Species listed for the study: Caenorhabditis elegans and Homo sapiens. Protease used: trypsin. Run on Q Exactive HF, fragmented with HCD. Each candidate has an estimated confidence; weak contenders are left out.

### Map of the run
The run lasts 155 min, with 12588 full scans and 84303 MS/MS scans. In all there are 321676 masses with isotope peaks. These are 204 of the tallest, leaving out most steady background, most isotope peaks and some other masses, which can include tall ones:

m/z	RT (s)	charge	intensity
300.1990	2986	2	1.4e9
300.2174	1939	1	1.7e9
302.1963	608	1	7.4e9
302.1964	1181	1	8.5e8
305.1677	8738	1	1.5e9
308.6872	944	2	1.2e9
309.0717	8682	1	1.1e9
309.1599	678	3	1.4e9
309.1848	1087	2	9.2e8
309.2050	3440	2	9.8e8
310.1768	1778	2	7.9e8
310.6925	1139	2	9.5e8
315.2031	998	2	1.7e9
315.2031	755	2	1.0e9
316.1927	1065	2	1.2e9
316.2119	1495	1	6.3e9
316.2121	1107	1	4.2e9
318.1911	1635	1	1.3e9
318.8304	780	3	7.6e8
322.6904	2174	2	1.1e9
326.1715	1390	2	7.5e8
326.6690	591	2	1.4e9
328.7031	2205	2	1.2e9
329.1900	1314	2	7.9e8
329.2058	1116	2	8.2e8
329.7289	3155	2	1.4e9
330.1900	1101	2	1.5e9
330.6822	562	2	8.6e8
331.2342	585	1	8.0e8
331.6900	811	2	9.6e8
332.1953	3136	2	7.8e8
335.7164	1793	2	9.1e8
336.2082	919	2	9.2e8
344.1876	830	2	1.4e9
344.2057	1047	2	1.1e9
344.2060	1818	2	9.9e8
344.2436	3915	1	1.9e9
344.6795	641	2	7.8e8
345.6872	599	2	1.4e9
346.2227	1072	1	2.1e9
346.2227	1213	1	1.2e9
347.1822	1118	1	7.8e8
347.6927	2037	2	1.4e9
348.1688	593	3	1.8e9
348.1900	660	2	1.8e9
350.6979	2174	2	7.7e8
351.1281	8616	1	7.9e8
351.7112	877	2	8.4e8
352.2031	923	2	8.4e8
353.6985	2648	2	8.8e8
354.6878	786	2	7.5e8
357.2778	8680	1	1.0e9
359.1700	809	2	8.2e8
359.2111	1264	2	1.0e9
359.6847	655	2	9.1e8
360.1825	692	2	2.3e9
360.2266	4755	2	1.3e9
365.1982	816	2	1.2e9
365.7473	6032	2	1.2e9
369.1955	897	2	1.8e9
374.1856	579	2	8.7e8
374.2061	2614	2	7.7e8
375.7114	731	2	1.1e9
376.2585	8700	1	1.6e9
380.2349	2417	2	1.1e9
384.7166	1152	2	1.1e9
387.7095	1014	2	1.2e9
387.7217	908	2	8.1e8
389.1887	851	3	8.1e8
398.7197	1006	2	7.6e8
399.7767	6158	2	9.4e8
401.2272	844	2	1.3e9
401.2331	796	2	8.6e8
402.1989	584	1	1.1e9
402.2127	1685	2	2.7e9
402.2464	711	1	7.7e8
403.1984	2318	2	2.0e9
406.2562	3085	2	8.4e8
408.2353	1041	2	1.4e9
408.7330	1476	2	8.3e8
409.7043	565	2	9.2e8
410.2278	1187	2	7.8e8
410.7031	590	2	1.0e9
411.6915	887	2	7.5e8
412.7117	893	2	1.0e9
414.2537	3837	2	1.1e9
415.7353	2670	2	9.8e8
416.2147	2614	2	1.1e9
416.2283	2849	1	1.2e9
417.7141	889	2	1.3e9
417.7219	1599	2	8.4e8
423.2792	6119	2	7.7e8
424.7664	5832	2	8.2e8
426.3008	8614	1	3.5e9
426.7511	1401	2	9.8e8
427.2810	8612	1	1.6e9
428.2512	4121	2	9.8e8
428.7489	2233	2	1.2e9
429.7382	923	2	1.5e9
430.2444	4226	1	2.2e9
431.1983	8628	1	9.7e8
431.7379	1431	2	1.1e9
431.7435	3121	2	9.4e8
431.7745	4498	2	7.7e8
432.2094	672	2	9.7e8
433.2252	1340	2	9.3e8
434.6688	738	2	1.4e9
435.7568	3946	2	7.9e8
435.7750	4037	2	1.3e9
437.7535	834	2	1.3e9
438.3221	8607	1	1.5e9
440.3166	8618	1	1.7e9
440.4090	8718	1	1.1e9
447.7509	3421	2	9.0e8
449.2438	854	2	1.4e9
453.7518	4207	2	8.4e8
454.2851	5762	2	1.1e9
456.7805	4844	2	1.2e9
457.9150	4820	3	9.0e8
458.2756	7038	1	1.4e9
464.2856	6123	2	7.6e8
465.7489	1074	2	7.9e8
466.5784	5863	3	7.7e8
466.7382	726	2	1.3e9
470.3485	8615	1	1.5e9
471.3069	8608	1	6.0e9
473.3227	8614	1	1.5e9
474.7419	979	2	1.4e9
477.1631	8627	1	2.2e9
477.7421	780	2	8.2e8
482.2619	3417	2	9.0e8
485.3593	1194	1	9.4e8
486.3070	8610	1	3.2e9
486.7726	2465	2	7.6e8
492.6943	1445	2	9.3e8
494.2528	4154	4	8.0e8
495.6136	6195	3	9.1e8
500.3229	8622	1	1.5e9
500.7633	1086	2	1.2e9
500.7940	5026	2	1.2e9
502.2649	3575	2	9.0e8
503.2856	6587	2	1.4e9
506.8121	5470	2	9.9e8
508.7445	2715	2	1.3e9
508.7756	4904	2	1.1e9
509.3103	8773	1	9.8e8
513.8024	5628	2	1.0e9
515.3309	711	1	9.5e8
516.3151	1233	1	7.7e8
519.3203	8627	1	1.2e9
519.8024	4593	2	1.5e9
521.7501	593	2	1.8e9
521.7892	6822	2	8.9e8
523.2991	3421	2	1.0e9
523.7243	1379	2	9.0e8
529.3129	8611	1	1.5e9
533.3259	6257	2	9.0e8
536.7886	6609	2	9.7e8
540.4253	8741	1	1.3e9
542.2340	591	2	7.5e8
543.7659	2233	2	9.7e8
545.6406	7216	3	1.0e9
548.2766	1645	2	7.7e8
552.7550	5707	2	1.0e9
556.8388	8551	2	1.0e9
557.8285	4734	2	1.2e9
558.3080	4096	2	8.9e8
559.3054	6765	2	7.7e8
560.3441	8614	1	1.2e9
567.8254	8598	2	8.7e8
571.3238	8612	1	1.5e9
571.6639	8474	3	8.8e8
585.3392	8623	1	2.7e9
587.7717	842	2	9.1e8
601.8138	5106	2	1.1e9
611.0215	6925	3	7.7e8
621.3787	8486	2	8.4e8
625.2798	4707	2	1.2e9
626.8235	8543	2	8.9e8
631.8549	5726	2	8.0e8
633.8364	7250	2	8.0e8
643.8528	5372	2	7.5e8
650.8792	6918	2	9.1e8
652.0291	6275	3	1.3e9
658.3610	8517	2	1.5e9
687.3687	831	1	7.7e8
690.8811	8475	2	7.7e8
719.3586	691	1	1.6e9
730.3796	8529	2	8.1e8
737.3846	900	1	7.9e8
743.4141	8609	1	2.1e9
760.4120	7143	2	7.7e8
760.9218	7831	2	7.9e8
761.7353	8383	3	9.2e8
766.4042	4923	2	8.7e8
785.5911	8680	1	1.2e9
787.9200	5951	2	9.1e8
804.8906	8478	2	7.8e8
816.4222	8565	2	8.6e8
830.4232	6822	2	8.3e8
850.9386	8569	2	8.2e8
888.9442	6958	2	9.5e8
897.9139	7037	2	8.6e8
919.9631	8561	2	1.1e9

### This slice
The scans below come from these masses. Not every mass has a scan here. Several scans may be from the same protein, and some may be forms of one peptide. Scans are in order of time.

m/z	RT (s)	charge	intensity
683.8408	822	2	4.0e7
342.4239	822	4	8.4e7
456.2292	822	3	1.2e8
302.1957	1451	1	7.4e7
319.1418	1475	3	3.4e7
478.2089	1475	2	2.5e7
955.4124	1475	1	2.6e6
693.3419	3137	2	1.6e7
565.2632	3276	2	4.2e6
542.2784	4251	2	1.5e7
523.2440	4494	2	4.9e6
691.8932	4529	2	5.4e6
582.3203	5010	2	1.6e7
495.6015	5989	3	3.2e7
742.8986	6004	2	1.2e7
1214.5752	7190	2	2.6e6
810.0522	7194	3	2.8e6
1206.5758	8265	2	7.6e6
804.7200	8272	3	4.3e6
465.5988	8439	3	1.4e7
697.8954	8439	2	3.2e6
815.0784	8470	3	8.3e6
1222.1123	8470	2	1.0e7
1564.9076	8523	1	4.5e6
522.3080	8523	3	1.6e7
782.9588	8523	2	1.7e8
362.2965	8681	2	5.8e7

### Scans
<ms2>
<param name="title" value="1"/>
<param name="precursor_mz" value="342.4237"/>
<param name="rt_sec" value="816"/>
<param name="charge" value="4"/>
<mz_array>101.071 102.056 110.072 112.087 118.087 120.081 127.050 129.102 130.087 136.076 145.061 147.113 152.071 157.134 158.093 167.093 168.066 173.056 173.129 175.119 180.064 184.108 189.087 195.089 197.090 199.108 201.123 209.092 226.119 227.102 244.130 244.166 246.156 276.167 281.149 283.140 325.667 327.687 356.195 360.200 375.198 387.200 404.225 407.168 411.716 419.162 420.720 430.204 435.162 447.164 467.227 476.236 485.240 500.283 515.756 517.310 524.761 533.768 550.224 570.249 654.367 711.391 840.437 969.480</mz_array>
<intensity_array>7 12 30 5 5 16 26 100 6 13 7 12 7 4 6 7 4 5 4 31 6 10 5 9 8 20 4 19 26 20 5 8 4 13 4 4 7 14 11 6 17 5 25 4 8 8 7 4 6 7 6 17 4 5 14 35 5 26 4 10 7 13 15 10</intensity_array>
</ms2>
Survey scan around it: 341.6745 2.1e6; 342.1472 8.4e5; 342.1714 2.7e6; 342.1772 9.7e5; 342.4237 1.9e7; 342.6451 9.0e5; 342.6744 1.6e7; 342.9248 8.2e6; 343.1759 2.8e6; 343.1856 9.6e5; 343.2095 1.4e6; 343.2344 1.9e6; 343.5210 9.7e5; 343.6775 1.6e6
Peak identities: Q immonium 101.071; E immonium 102.056; H immonium 110.072; R-NH3 immonium 112.087; a2 145.061; y1-NH3 158.093; b2 173.056; y1 175.119; y2 276.167; b3-H2O 283.140; y5^2+ 327.687; y6^2+ 356.195; y3-NH3 387.200; y3 404.225; y7-H2O^2+ 411.716; y7^2+ 420.720; y8-H2O^2+ 476.236; y8^2+ 485.240; y4-NH3 500.283; y4 517.310; y9-H2O^2+ 524.761; y9^2+ 533.768; internal-PEEGH 550.224; y5 654.367; y6 711.391; y7 840.437; y8 969.480
Possible identities:
#1 GDKPEEGHLQTR [very strong]

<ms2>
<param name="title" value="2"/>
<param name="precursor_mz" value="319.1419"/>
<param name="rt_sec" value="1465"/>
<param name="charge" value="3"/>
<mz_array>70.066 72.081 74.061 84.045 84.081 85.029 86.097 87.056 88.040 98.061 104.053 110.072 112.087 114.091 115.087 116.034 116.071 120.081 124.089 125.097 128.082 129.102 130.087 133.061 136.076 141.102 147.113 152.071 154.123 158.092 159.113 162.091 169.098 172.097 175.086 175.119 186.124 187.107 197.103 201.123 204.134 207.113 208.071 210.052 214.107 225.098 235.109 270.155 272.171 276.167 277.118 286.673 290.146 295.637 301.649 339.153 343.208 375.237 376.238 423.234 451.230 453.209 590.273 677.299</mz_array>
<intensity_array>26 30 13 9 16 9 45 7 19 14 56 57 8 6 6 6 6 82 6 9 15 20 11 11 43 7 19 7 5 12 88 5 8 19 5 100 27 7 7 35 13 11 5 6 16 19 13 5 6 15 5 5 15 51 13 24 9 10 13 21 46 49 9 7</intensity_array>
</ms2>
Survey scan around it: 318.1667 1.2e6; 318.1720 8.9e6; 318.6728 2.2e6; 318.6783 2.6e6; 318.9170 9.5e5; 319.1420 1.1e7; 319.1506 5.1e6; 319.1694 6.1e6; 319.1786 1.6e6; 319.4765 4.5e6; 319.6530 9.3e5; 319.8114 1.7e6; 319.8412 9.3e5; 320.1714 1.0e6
Peak identities: D immonium 88.040; M immonium 104.053; H immonium 110.072; R-NH3 immonium 112.087; F immonium 120.081; Y immonium 136.076; y1-NH3 158.092; y1 175.119; y2 290.146; y4^2+ 295.637; y5^2+ 339.153; y3 453.209; y4 590.273; y5 677.299
Possible identities:
#1 MFSHYDR [very strong]

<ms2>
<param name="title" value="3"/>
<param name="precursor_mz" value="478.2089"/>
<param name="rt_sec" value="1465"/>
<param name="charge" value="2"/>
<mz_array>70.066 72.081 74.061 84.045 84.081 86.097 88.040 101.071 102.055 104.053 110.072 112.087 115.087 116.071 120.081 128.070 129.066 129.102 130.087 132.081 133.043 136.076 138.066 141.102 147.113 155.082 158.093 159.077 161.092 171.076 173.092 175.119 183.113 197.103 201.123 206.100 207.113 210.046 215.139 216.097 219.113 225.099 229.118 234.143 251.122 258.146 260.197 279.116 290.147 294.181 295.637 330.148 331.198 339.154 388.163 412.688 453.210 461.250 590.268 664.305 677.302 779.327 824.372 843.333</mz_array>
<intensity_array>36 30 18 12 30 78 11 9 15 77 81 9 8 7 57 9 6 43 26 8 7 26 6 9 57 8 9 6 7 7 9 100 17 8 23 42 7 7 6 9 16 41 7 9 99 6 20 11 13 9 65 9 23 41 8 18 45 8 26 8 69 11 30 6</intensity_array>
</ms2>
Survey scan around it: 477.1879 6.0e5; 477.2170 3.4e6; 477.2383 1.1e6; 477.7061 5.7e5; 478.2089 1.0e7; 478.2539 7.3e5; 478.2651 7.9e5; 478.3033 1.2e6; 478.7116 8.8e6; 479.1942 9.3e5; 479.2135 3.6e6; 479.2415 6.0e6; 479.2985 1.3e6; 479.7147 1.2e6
Same neutral mass as scan 2, in a different charge state and at about the same time. Recurring here: scan 2's y1, y2, y3, y4, y4^2+, y5 and y5^2+.
Peak identities: D immonium 88.040; M immonium 104.053; H immonium 110.072; R-NH3 immonium 112.087; F immonium 120.081; Y immonium 136.076; y1-NH3 158.093; y1 175.119; internal-SH-CO 197.103; internal-SH 225.099; a2 251.122; b2 279.116; y2 290.147; y4^2+ 295.637; y5-H2O^2+ 330.148; y5^2+ 339.154; internal-SHY 388.163; y6^2+ 412.688; y3 453.210; y4 590.268; y5 677.302; y6 824.372
Possible identities:
#1 MFSHYDR [very strong]

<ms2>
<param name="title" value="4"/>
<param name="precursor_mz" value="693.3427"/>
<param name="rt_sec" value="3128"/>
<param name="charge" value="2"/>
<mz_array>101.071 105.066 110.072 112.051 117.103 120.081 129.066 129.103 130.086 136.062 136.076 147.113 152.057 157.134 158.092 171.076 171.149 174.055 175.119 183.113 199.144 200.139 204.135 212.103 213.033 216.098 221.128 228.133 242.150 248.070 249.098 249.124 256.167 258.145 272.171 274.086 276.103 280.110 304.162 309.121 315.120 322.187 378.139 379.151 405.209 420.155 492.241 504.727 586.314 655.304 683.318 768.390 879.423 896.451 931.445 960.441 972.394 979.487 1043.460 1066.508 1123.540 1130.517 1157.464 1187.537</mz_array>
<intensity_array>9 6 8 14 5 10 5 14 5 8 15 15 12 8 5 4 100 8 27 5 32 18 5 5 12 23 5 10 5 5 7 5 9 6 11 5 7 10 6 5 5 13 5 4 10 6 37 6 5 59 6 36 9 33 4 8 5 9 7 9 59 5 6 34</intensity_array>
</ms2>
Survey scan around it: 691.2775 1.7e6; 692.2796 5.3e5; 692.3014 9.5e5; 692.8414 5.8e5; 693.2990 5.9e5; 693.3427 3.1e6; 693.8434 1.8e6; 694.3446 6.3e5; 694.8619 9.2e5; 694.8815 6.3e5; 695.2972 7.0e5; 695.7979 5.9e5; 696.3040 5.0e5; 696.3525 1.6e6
Peak identities: Q immonium 101.071; Y immonium 136.076; y1-NH3 158.092; a2 171.149; y1 175.119; b2 199.144; internal-QL 242.150; b3 256.167; internal-M(ox)Q 276.103; y2 304.162; y3 405.209; internal-GSM(ox)Q 420.155; y4 492.241; y5 655.304; y6 768.390; y7-NH3 879.423; y7 896.451; y8-CH4SO 979.487; y10-CH4SO 1123.540; y9 1130.517; y10 1187.537
Possible identities:
#1 VVGSM(ox)QLYSTER [very strong]

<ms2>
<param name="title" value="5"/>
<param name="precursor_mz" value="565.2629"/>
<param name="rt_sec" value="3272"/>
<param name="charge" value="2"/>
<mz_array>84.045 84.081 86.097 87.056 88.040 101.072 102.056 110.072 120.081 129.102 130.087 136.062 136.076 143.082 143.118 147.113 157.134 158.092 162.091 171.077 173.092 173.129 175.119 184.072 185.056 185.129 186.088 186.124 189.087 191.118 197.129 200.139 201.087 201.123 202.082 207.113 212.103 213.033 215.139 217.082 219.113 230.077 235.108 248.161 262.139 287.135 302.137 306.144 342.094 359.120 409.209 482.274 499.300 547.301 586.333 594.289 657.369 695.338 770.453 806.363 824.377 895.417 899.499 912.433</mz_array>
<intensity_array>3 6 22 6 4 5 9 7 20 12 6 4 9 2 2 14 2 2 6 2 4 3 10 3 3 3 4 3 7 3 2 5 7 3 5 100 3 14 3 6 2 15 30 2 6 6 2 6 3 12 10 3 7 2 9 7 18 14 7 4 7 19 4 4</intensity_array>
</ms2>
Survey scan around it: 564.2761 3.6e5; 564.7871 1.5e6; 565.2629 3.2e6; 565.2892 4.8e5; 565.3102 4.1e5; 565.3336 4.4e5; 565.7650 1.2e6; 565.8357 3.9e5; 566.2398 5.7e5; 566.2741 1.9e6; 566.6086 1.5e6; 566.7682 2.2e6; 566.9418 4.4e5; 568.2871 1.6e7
Peak identities: E-H2O immonium 84.045; K-NH3 immonium 84.081; D immonium 88.040; Q immonium 101.072; E immonium 102.056; F immonium 120.081; y1-H2O 129.102; y1-NH3 130.087; y1 147.113; internal-GQ-CO 158.092; internal-AE-CO 173.092; internal-GQ 186.088; internal-FA-CO 191.118; internal-AE 201.087; a2 207.113; internal-FA 219.113; b2 235.108; y2 262.139; internal-TGQ 287.135; internal-AET 302.137; b3 306.144; y3 409.209; y5 594.289; y6 695.338; y7-H2O 806.363; y7 824.377; y8 895.417
Possible identities:
#1 SFAETGQFDK [very strong]

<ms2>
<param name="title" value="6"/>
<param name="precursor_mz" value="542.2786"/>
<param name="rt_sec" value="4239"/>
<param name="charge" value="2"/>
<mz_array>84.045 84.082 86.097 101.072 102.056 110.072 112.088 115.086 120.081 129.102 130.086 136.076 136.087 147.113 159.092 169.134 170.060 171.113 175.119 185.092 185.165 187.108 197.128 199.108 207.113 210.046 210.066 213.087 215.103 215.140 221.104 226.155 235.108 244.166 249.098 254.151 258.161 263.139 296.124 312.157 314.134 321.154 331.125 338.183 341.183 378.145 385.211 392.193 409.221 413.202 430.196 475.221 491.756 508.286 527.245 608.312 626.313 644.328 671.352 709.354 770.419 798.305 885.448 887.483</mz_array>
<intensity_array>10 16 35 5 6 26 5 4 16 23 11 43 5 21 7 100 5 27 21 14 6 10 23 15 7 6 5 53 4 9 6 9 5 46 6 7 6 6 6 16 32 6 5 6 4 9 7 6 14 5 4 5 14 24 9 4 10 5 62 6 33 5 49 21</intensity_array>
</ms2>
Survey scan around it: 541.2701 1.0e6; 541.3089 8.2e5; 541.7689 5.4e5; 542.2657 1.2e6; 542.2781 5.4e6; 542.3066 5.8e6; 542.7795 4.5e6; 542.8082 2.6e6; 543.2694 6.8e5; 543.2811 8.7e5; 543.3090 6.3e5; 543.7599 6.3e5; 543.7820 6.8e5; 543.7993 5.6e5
Peak identities: R-NH3 immonium 112.088; Y immonium 136.076; a2 171.113; y1 175.119; b2 199.108; b3-H2O 296.124; internal-PDV 312.157; b3 314.134; y2-NH3 321.154; y2 338.183; a4 385.211; y3-NH3 392.193; y3 409.221; b4 413.202; internal-PDVY 475.221; y8^2+ 491.756; y4 508.286; y5 671.352; y6 770.419; y7 885.448
Possible identities:
#1 TPDVYVAYR [very strong]

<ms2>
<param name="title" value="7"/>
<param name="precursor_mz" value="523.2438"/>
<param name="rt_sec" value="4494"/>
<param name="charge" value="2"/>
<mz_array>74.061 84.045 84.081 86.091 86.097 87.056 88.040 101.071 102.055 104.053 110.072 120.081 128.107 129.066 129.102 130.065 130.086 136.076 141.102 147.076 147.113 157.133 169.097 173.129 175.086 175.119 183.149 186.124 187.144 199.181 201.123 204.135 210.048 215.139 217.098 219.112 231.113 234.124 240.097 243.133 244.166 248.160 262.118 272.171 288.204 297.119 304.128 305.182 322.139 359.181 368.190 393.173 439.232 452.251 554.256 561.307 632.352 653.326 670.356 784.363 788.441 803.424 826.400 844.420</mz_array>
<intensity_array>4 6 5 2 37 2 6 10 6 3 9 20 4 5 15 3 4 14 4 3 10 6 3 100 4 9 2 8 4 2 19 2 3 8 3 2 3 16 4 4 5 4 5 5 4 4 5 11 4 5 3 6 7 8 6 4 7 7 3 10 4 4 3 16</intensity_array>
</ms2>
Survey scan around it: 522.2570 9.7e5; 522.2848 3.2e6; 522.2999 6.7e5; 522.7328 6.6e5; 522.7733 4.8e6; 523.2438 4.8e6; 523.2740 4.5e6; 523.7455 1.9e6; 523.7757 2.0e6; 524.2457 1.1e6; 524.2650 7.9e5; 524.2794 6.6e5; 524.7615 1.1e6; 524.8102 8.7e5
Peak identities: T immonium 74.061; a1 87.056; D immonium 88.040; M immonium 104.053; F immonium 120.081; Y immonium 136.076; y1 175.119; a2 234.124; b2 262.118; y3 439.232; y4 554.256; y5 653.326; y6 784.363
Possible identities:
#1 NFMVDTYR [moderate]

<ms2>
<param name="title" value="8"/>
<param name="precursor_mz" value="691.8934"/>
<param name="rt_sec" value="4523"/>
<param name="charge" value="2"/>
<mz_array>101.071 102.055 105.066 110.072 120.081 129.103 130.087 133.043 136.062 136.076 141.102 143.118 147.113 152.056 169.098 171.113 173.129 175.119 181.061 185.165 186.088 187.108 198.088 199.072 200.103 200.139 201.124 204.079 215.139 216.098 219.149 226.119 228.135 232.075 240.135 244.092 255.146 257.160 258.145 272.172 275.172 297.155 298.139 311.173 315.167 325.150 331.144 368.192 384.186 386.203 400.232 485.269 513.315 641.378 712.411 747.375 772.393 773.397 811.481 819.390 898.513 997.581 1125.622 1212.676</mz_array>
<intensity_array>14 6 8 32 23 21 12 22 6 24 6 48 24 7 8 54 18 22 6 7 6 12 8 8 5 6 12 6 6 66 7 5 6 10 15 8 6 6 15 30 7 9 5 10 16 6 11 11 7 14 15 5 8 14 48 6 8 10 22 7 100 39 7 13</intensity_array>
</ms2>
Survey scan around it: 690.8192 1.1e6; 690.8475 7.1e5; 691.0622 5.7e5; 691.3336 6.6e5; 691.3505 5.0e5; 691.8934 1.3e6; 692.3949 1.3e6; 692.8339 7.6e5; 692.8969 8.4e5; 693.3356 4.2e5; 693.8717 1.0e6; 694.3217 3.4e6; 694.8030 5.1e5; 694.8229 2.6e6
Peak identities: Q immonium 101.071; a2 143.118; internal-VS-H2O 169.098; b2 171.113; y1 175.119; internal-VS 187.108; internal-SQ-H2O 198.088; internal-AQ 200.103; internal-QV-CO 200.139; internal-SQ 216.098; internal-QP 226.119; internal-QV 228.135; b3-H2O 240.135; y2-NH3 255.146; b3 258.145; y2 272.172; internal-VSQ-H2O 297.155; internal-VSQ 315.167; b4-H2O 368.192; b4 386.203; y3 400.232; b5 485.269; y4 513.315; y5 641.378; y6 712.411; y7 811.481; y8 898.513; y9 997.581; y11 1212.676
Possible identities:
#1 AVSQVSVAQIQPR [very strong]

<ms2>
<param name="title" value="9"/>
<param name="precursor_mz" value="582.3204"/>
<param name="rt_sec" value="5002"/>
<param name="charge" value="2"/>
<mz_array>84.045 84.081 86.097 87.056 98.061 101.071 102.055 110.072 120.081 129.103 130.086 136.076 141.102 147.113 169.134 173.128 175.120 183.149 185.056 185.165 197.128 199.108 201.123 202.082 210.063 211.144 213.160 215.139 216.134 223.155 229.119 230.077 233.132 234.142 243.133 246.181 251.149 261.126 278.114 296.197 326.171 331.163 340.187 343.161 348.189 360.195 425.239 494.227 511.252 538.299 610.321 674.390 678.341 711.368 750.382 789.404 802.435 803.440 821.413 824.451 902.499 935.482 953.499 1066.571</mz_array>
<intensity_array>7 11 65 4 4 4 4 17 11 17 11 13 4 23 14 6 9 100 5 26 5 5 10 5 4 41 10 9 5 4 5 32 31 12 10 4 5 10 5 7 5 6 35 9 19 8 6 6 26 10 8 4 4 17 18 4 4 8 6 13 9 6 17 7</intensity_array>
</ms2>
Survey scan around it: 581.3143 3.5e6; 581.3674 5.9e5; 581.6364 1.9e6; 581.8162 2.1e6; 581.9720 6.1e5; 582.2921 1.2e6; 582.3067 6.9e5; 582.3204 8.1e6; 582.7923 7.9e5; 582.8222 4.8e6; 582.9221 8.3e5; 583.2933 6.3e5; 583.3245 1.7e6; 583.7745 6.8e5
Peak identities: E-H2O immonium 84.045; K-NH3 immonium 84.081; L/I immonium 86.097; N immonium 87.056; E immonium 102.055; y1-H2O 129.103; y1-NH3 130.086; Y immonium 136.076; y1 147.113; internal-TV-CO 173.128; a2 183.149; internal-IT-H2O 197.128; internal-TV 201.123; internal-NS 202.082; b2 211.144; internal-IT 215.139; y2-H2O 216.134; y2 234.142; internal-LE 243.133; internal-YN 278.114; y3-NH3 331.163; b3 340.187; y3 348.189; y4-NH3 494.227; y4 511.252; y5 610.321; y6 711.368; y7 824.451; y8-H2O 935.482; y8 953.499; y9 1066.571
Possible identities:
#1 PLEITVYNSK [very strong]

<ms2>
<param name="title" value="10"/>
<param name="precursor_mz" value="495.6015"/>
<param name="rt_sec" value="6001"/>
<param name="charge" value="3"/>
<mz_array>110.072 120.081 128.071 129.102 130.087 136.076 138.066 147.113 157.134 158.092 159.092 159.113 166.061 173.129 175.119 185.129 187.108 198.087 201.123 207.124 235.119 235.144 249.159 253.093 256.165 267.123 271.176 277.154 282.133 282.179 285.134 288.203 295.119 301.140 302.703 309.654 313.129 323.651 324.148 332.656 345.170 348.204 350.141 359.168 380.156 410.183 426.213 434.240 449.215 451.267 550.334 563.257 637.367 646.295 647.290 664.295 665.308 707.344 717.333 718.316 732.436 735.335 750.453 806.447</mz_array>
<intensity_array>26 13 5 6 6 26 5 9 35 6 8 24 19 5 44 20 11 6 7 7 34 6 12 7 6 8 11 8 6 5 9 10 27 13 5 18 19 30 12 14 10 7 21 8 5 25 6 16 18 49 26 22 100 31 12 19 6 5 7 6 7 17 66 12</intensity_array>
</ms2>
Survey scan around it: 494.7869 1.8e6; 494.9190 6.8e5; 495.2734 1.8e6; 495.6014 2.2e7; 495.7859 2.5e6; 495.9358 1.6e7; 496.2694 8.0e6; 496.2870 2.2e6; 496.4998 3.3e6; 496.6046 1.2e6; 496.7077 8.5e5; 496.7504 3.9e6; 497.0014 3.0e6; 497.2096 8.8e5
Peak identities: H immonium 110.072; Y immonium 136.076; internal-AL-CO 157.134; y1-NH3 158.092; internal-SV-CO 159.113; internal-LS-CO 173.129; y1 175.119; internal-AL 185.129; internal-SV 187.108; internal-LS 201.123; a2 207.124; b2 235.119; internal-YL-CO 249.159; internal-HD 253.093; y2-NH3 271.176; internal-YL 277.154; b5^2+ 282.133; y2 288.203; b6-H2O^2+ 323.651; b6^2+ 332.656; b3 350.141; b7-H2O^2+ 359.168; y3-NH3 434.240; b4 449.215; y3 451.267; y4 550.334; b5 563.257; y5 637.367; b6-H2O 646.295; a7 707.344; b7-H2O 717.333; b7-NH3 718.316; y6-H2O 732.436; b7 735.335; y6 750.453
Possible identities:
#1 PHDVNTALSVYLR [very strong]

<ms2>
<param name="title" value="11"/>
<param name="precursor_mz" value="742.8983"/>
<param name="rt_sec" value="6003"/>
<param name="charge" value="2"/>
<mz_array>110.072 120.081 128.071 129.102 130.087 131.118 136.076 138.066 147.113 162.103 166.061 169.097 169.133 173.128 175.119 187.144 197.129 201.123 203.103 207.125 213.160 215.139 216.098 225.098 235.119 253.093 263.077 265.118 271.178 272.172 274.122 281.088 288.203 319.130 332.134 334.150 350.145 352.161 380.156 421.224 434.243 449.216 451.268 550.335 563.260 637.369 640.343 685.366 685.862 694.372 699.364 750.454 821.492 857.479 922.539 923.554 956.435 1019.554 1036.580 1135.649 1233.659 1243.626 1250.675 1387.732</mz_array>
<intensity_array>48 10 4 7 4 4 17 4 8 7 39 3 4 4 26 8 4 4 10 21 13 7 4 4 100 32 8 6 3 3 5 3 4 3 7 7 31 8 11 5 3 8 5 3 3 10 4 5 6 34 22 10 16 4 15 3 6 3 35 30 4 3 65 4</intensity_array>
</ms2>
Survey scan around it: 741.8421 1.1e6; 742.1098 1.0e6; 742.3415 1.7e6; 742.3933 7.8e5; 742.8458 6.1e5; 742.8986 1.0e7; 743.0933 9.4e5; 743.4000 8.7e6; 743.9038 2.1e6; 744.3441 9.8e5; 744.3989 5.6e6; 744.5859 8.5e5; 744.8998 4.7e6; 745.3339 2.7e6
The same neutral mass as scan 10, in a different charge state and at about the same time. Shared peaks include scan 10's b4, b5, y1, y2, y3, y4, y5 and y6.
Peak identities: H immonium 110.072; Y immonium 136.076; internal-LS-CO 173.128; y1 175.119; internal-LS 201.123; a2 207.125; internal-NT 216.098; internal-HD-CO 225.098; b2 235.119; internal-HD 253.093; y2-NH3 271.178; y2 288.203; b3-H2O 332.134; b3 350.145; internal-HDV 352.161; y3-NH3 434.243; b4 449.216; y3 451.268; y4 550.335; b5 563.260; y5 637.369; y12-H2O^2+ 685.366; y12-NH3^2+ 685.862; y12^2+ 694.372; y6 750.454; y7 821.492; y8 922.539; y9-NH3 1019.554; y9 1036.580; y10 1135.649; y11-NH3 1233.659; y11 1250.675; y12 1387.732
Possible identities:
#1 PHDVNTALSVYLR [very strong]

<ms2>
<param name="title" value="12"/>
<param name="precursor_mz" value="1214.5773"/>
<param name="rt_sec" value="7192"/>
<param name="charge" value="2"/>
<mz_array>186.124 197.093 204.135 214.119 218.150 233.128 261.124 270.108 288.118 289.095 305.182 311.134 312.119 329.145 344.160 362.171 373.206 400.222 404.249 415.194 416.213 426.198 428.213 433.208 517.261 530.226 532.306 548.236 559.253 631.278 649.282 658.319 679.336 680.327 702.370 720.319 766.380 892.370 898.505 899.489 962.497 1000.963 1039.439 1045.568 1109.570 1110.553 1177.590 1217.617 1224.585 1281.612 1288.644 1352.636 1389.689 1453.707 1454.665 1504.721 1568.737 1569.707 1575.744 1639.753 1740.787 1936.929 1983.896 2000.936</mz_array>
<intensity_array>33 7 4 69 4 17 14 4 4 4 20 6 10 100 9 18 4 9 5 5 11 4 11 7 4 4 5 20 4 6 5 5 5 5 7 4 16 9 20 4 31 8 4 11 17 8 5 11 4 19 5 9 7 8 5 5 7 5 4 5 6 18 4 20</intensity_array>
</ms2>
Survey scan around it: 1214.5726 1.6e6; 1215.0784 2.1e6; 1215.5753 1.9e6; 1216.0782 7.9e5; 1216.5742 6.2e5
Peak identities: a2 186.124; b2-NH3 197.093; b2 214.119; y2 218.150; internal-PY-CO 233.128; internal-PY 261.124; internal-TAD-H2O 270.108; internal-TAD 288.118; y3 305.182; b3-H2O 311.134; b3-NH3 312.119; b3 329.145; internal-PYT-H2O 344.160; internal-PYT 362.171; y4 404.249; b4 428.213; internal-PYTA 433.208; y5 532.306; internal-PYTAD 548.236; internal-PVSM(ox)Q 559.253; internal-PYTADT 649.282; internal-PVSM(ox)QV 658.319; y6 679.336; y7 766.380; y9 962.497; y19^2+ 1000.963; y10-CH4SO 1045.568; y10 1109.570; y12-CH4SO 1217.617; y11 1224.585; y12 1281.612; y13-CH4SO 1288.644; y13 1352.636; y14 1453.707; y15-CH4SO 1504.721; y15 1568.737; y16 1639.753; y17 1740.787; y19-CH4SO 1936.929; y19-NH3 1983.896; y19 2000.936
Possible identities:
#1 NVDVPYTADTAGDFPVSM(ox)QVSAK [very strong]

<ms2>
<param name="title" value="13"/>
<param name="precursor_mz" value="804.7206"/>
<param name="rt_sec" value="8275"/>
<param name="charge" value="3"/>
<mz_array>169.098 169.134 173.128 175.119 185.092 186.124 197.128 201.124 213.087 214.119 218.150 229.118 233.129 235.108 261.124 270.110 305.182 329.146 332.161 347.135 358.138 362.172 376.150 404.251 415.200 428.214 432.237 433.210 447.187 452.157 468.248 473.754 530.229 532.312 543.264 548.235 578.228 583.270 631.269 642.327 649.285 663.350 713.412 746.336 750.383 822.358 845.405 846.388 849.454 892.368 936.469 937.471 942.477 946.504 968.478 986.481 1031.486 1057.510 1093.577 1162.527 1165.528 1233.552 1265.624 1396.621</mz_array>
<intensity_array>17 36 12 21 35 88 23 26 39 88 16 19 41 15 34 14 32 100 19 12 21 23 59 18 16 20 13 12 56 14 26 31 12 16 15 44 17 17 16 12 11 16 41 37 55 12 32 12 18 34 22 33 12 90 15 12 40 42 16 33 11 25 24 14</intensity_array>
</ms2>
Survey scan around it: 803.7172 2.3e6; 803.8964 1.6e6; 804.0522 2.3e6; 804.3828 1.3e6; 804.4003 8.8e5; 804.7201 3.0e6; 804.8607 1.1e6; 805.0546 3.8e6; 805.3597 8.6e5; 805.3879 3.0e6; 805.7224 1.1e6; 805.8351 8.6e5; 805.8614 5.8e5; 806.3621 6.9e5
Compared with scan 12, the neutral mass is about 16.00 Da lighter. Recurring here: scan 12's b2, b3, b4, y2, y3, y4 and y5. Moved by the same mass: scan 12's y6 to 663.350, y7 to 750.383, y9 to 946.504, y10 to 1093.577, y12 to 1265.624.
Peak identities: a2 186.124; y2-NH3 201.124; b2 214.119; y2 218.150; y3 305.182; b3 329.146; internal-PYT 362.172; y4 404.251; internal-PVSM 415.200; b4 428.214; internal-PYTA 433.210; y9^2+ 473.754; y5 532.312; internal-PVSMQ 543.264; internal-PYTAD 548.235; internal-PVSMQV 642.327; internal-PYTADT 649.285; y6 663.350; y7 750.383; y8 849.454; y9 946.504; y10 1093.577; y12 1265.624
Possible identities:
#1 NVDVPYTADTAGDFPVSMQVSAK [very strong]

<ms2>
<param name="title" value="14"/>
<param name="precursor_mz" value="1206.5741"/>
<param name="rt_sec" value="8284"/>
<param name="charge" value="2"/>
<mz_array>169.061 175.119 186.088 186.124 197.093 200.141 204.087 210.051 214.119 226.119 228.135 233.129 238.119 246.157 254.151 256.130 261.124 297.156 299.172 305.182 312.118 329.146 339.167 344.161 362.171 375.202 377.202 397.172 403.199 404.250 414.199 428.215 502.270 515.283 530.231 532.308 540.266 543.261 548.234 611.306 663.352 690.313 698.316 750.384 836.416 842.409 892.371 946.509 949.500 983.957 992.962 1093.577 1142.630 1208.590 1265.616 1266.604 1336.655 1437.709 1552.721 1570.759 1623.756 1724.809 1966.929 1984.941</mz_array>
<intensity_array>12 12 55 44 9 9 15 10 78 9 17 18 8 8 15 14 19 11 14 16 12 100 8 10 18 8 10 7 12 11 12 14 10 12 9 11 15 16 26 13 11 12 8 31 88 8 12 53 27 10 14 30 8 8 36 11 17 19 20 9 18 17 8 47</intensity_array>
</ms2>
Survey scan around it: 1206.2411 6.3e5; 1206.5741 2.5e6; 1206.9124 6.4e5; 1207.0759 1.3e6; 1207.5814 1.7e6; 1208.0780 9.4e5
The same neutral mass as scan 13, in a different charge state and at about the same time. Shared peaks include that scan's y3, y4, y5, y6, y7, y9, y10 and y12.
Peak identities: a2 186.124; b2-NH3 197.093; y2-H2O 200.141; b2 214.119; internal-QV 228.135; internal-PY-CO 233.129; internal-PY 261.124; y3 305.182; b3-NH3 312.118; b3 329.146; internal-PYT-H2O 344.161; internal-PYT 362.171; y4 404.250; b4 428.215; y5-NH3 515.283; y5 532.308; internal-PVSMQ 543.261; internal-PYTAD 548.234; y6 663.352; y7 750.384; b8-H2O 842.409; y9 946.509; y19-H2O^2+ 983.957; y19^2+ 992.962; y10 1093.577; y11 1208.590; y12 1265.616; y13 1336.655; y14 1437.709; y15 1552.721; y16 1623.756; y17 1724.809; y19-H2O 1966.929; y19 1984.941
Possible identities:
#1 NVDVPYTADTAGDFPVSMQVSAK [very strong]

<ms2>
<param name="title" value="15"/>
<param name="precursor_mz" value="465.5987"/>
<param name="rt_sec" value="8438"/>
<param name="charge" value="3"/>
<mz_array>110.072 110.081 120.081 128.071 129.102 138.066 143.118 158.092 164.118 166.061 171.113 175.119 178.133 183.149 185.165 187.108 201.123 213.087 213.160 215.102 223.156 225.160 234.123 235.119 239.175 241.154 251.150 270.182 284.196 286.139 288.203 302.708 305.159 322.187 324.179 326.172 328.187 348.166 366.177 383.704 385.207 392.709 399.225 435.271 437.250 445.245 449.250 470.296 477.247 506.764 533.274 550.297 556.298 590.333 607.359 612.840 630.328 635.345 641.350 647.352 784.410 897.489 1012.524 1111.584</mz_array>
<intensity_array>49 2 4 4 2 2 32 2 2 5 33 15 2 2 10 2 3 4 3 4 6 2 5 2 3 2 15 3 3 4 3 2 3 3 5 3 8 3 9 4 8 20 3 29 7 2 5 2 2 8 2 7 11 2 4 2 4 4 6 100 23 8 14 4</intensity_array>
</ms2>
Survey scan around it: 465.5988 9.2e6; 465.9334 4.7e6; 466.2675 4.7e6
Peak identities: H immonium 110.072; F immonium 120.081; a2 143.118; y1-NH3 158.092; b2 171.113; y1 175.119; internal-LV-CO 185.165; internal-VD-CO 187.108; internal-PD 213.087; internal-LV 213.160; internal-VD 215.102; internal-LH-CO 223.156; internal-HP 235.119; internal-LH 251.150; internal-GLV 270.182; b3 284.196; y2-NH3 305.159; y2 322.187; y5^2+ 324.179; internal-PDI 326.172; internal-LVD 328.187; internal-DLH 366.177; y6-H2O^2+ 383.704; internal-GLVD 385.207; y6^2+ 392.709; y3 435.271; y7^2+ 449.250; y8^2+ 506.764; y4-NH3 533.274; y4 550.297; y9^2+ 556.298; y10^2+ 612.840; y5-NH3 630.328; y11^2+ 641.350; y5 647.352; y6 784.410; y7 897.489; y8 1012.524; y9 1111.584
Possible identities:
#1 LGLVDLHPDIFR [very strong]

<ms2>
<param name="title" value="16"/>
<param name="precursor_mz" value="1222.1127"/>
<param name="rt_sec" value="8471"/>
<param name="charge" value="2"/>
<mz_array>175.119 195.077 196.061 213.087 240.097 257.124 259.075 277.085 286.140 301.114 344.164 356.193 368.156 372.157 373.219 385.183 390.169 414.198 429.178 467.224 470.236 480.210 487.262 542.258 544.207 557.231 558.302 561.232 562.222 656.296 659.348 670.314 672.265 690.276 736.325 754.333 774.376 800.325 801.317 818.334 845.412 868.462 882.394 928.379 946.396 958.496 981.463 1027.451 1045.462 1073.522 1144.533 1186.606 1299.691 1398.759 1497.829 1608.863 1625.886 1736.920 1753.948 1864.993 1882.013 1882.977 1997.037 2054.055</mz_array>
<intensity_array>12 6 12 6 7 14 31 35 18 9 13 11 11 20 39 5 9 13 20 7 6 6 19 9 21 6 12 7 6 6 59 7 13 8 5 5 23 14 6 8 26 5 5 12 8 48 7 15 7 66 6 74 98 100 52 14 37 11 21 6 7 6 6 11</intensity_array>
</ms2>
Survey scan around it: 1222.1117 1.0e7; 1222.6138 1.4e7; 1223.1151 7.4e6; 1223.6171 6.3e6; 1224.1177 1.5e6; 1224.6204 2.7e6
Peak identities: y1 175.119; b2-CH4SO 213.087; internal-QQ 257.124; b2-H2O 259.075; b2 277.085; internal-IGD 286.140; internal-GDQ 301.114; y3-NH3 356.193; b3-H2O 372.157; y3 373.219; internal-QQQ 385.183; b3 390.169; internal-IGDQ 414.198; b4-H2O 429.178; y4-NH3 470.236; y4 487.262; b5-H2O 544.207; y5 558.302; b5 562.222; y6 659.348; b6-H2O 672.265; b6 690.276; b7-CH4SO 754.333; y7 774.376; b7-H2O 800.325; b7-NH3 801.317; b7 818.334; y8 845.412; b8-CH4SO 882.394; b8-H2O 928.379; b8 946.396; y9 958.496; b9-CH4SO 981.463; b9-H2O 1027.451; b9 1045.462; y10 1073.522; b10 1144.533; y11 1186.606; y12 1299.691; y13 1398.759; y14 1497.829; y15-NH3 1608.863; y15 1625.886; y16-NH3 1736.920; y16 1753.948; y17-NH3 1864.993; y17 1882.013; y18 1997.037; y19 2054.055
Possible identities:
#1 EM(ox)IGDQQQVVIIDLADTANPTR [very strong]

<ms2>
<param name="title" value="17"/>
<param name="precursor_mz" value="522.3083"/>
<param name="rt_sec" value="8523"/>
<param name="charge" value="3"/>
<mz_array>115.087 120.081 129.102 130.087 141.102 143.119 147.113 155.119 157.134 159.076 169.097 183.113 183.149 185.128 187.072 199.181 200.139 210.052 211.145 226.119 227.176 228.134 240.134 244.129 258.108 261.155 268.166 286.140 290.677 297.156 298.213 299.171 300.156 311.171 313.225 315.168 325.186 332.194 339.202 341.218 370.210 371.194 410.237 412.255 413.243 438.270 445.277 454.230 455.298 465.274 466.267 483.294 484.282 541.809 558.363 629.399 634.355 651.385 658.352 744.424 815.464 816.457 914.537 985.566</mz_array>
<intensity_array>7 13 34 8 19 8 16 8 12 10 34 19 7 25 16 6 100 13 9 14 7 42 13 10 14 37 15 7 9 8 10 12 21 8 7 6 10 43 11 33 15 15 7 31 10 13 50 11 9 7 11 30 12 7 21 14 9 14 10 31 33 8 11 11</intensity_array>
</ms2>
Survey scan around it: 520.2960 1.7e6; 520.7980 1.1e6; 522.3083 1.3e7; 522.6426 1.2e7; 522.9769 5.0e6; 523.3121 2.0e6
Peak identities: y1-H2O 129.102; y1-NH3 130.087; internal-AP-CO 141.102; y1 147.113; internal-LA-CO 157.134; internal-AD-CO 159.076; internal-AP 169.097; internal-LA 185.128; internal-AD 187.072; internal-LL-CO 199.181; a2 200.139; internal-LL 227.176; b2 228.134; internal-AAP 240.134; y2-NH3 244.129; internal-ADA 258.108; y2 261.155; internal-PAV 268.166; internal-VAD 286.140; internal-LLA 298.213; internal-LAN 299.171; internal-DAI 300.156; internal-AAPA 311.171; a3 313.225; y3-NH3 315.168; y3 332.194; internal-APAV 339.202; b3 341.218; internal-ADAI 371.194; b4 412.255; internal-DAIL 413.243; y4 445.277; internal-PAVAD 454.230; a5 455.298; b5-NH3 466.267; b5 483.294; y10-H2O^2+ 484.282; y11^2+ 541.809; y5 558.363; y6 629.399; b7-NH3 634.355; b7 651.385; y7 744.424; y8 815.464; y9 914.537; y10 985.566
Possible identities:
#1 NLLAAPAVADAILANK [very strong]

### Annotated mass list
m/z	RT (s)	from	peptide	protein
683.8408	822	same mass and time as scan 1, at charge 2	GDKPEEGHLQTR	chc-1
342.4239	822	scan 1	GDKPEEGHLQTR	chc-1
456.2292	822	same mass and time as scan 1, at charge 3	GDKPEEGHLQTR	chc-1
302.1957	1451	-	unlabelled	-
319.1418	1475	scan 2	MFSHYDR	chc-1
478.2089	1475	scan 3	MFSHYDR	chc-1
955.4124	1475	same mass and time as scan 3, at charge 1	MFSHYDR	chc-1
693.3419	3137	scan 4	VVGSM(ox)QLYSTER	chc-1
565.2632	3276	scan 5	SFAETGQFDK	chc-1
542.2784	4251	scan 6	TPDVYVAYR	swsn-1
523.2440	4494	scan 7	NFMVDTYR (uncertain)	swsn-1, if the peptide is right
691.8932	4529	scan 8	AVSQVSVAQIQPR	PDZ GRASP-type domain-containing protein (Q9N3Y1)
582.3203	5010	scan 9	PLEITVYNSK	PDZ GRASP-type domain-containing protein (Q9N3Y1)
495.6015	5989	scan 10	PHDVNTALSVYLR	chc-1
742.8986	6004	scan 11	PHDVNTALSVYLR	chc-1
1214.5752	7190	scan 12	NVDVPYTADTAGDFPVSM(ox)QVSAK	chc-1
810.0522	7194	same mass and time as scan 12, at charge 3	NVDVPYTADTAGDFPVSM(ox)QVSAK	chc-1
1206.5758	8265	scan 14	NVDVPYTADTAGDFPVSMQVSAK	chc-1
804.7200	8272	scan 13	NVDVPYTADTAGDFPVSMQVSAK	chc-1
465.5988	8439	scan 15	LGLVDLHPDIFR	mrpl-4
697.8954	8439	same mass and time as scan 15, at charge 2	LGLVDLHPDIFR	mrpl-4
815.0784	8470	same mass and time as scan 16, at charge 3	EM(ox)IGDQQQVVIIDLADTANPTR	chc-1
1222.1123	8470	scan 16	EM(ox)IGDQQQVVIIDLADTANPTR	chc-1
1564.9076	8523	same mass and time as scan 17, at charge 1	NLLAAPAVADAILANK	chc-1
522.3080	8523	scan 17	NLLAAPAVADAILANK	chc-1
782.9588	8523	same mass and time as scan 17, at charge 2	NLLAAPAVADAILANK	chc-1
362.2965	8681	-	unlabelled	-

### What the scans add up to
- Scans 1, 2, 3, 4, 5, 10, 11, 12, 13, 14, 16 and 17: 8 peptides of Probable clathrin heavy chain 1 (chc-1, P34574). These scans cover residues 40-61, 175-186, 245-267, 467-479, 489-498, 574-585 and 590-612 of its 1681 residues.
- Scans 8 and 9: 2 peptides of PDZ GRASP-type domain-containing protein (CELE_Y42H9AR.1, Q9N3Y1). These scans cover residues 66-75 and 211-223 of its 506 residues.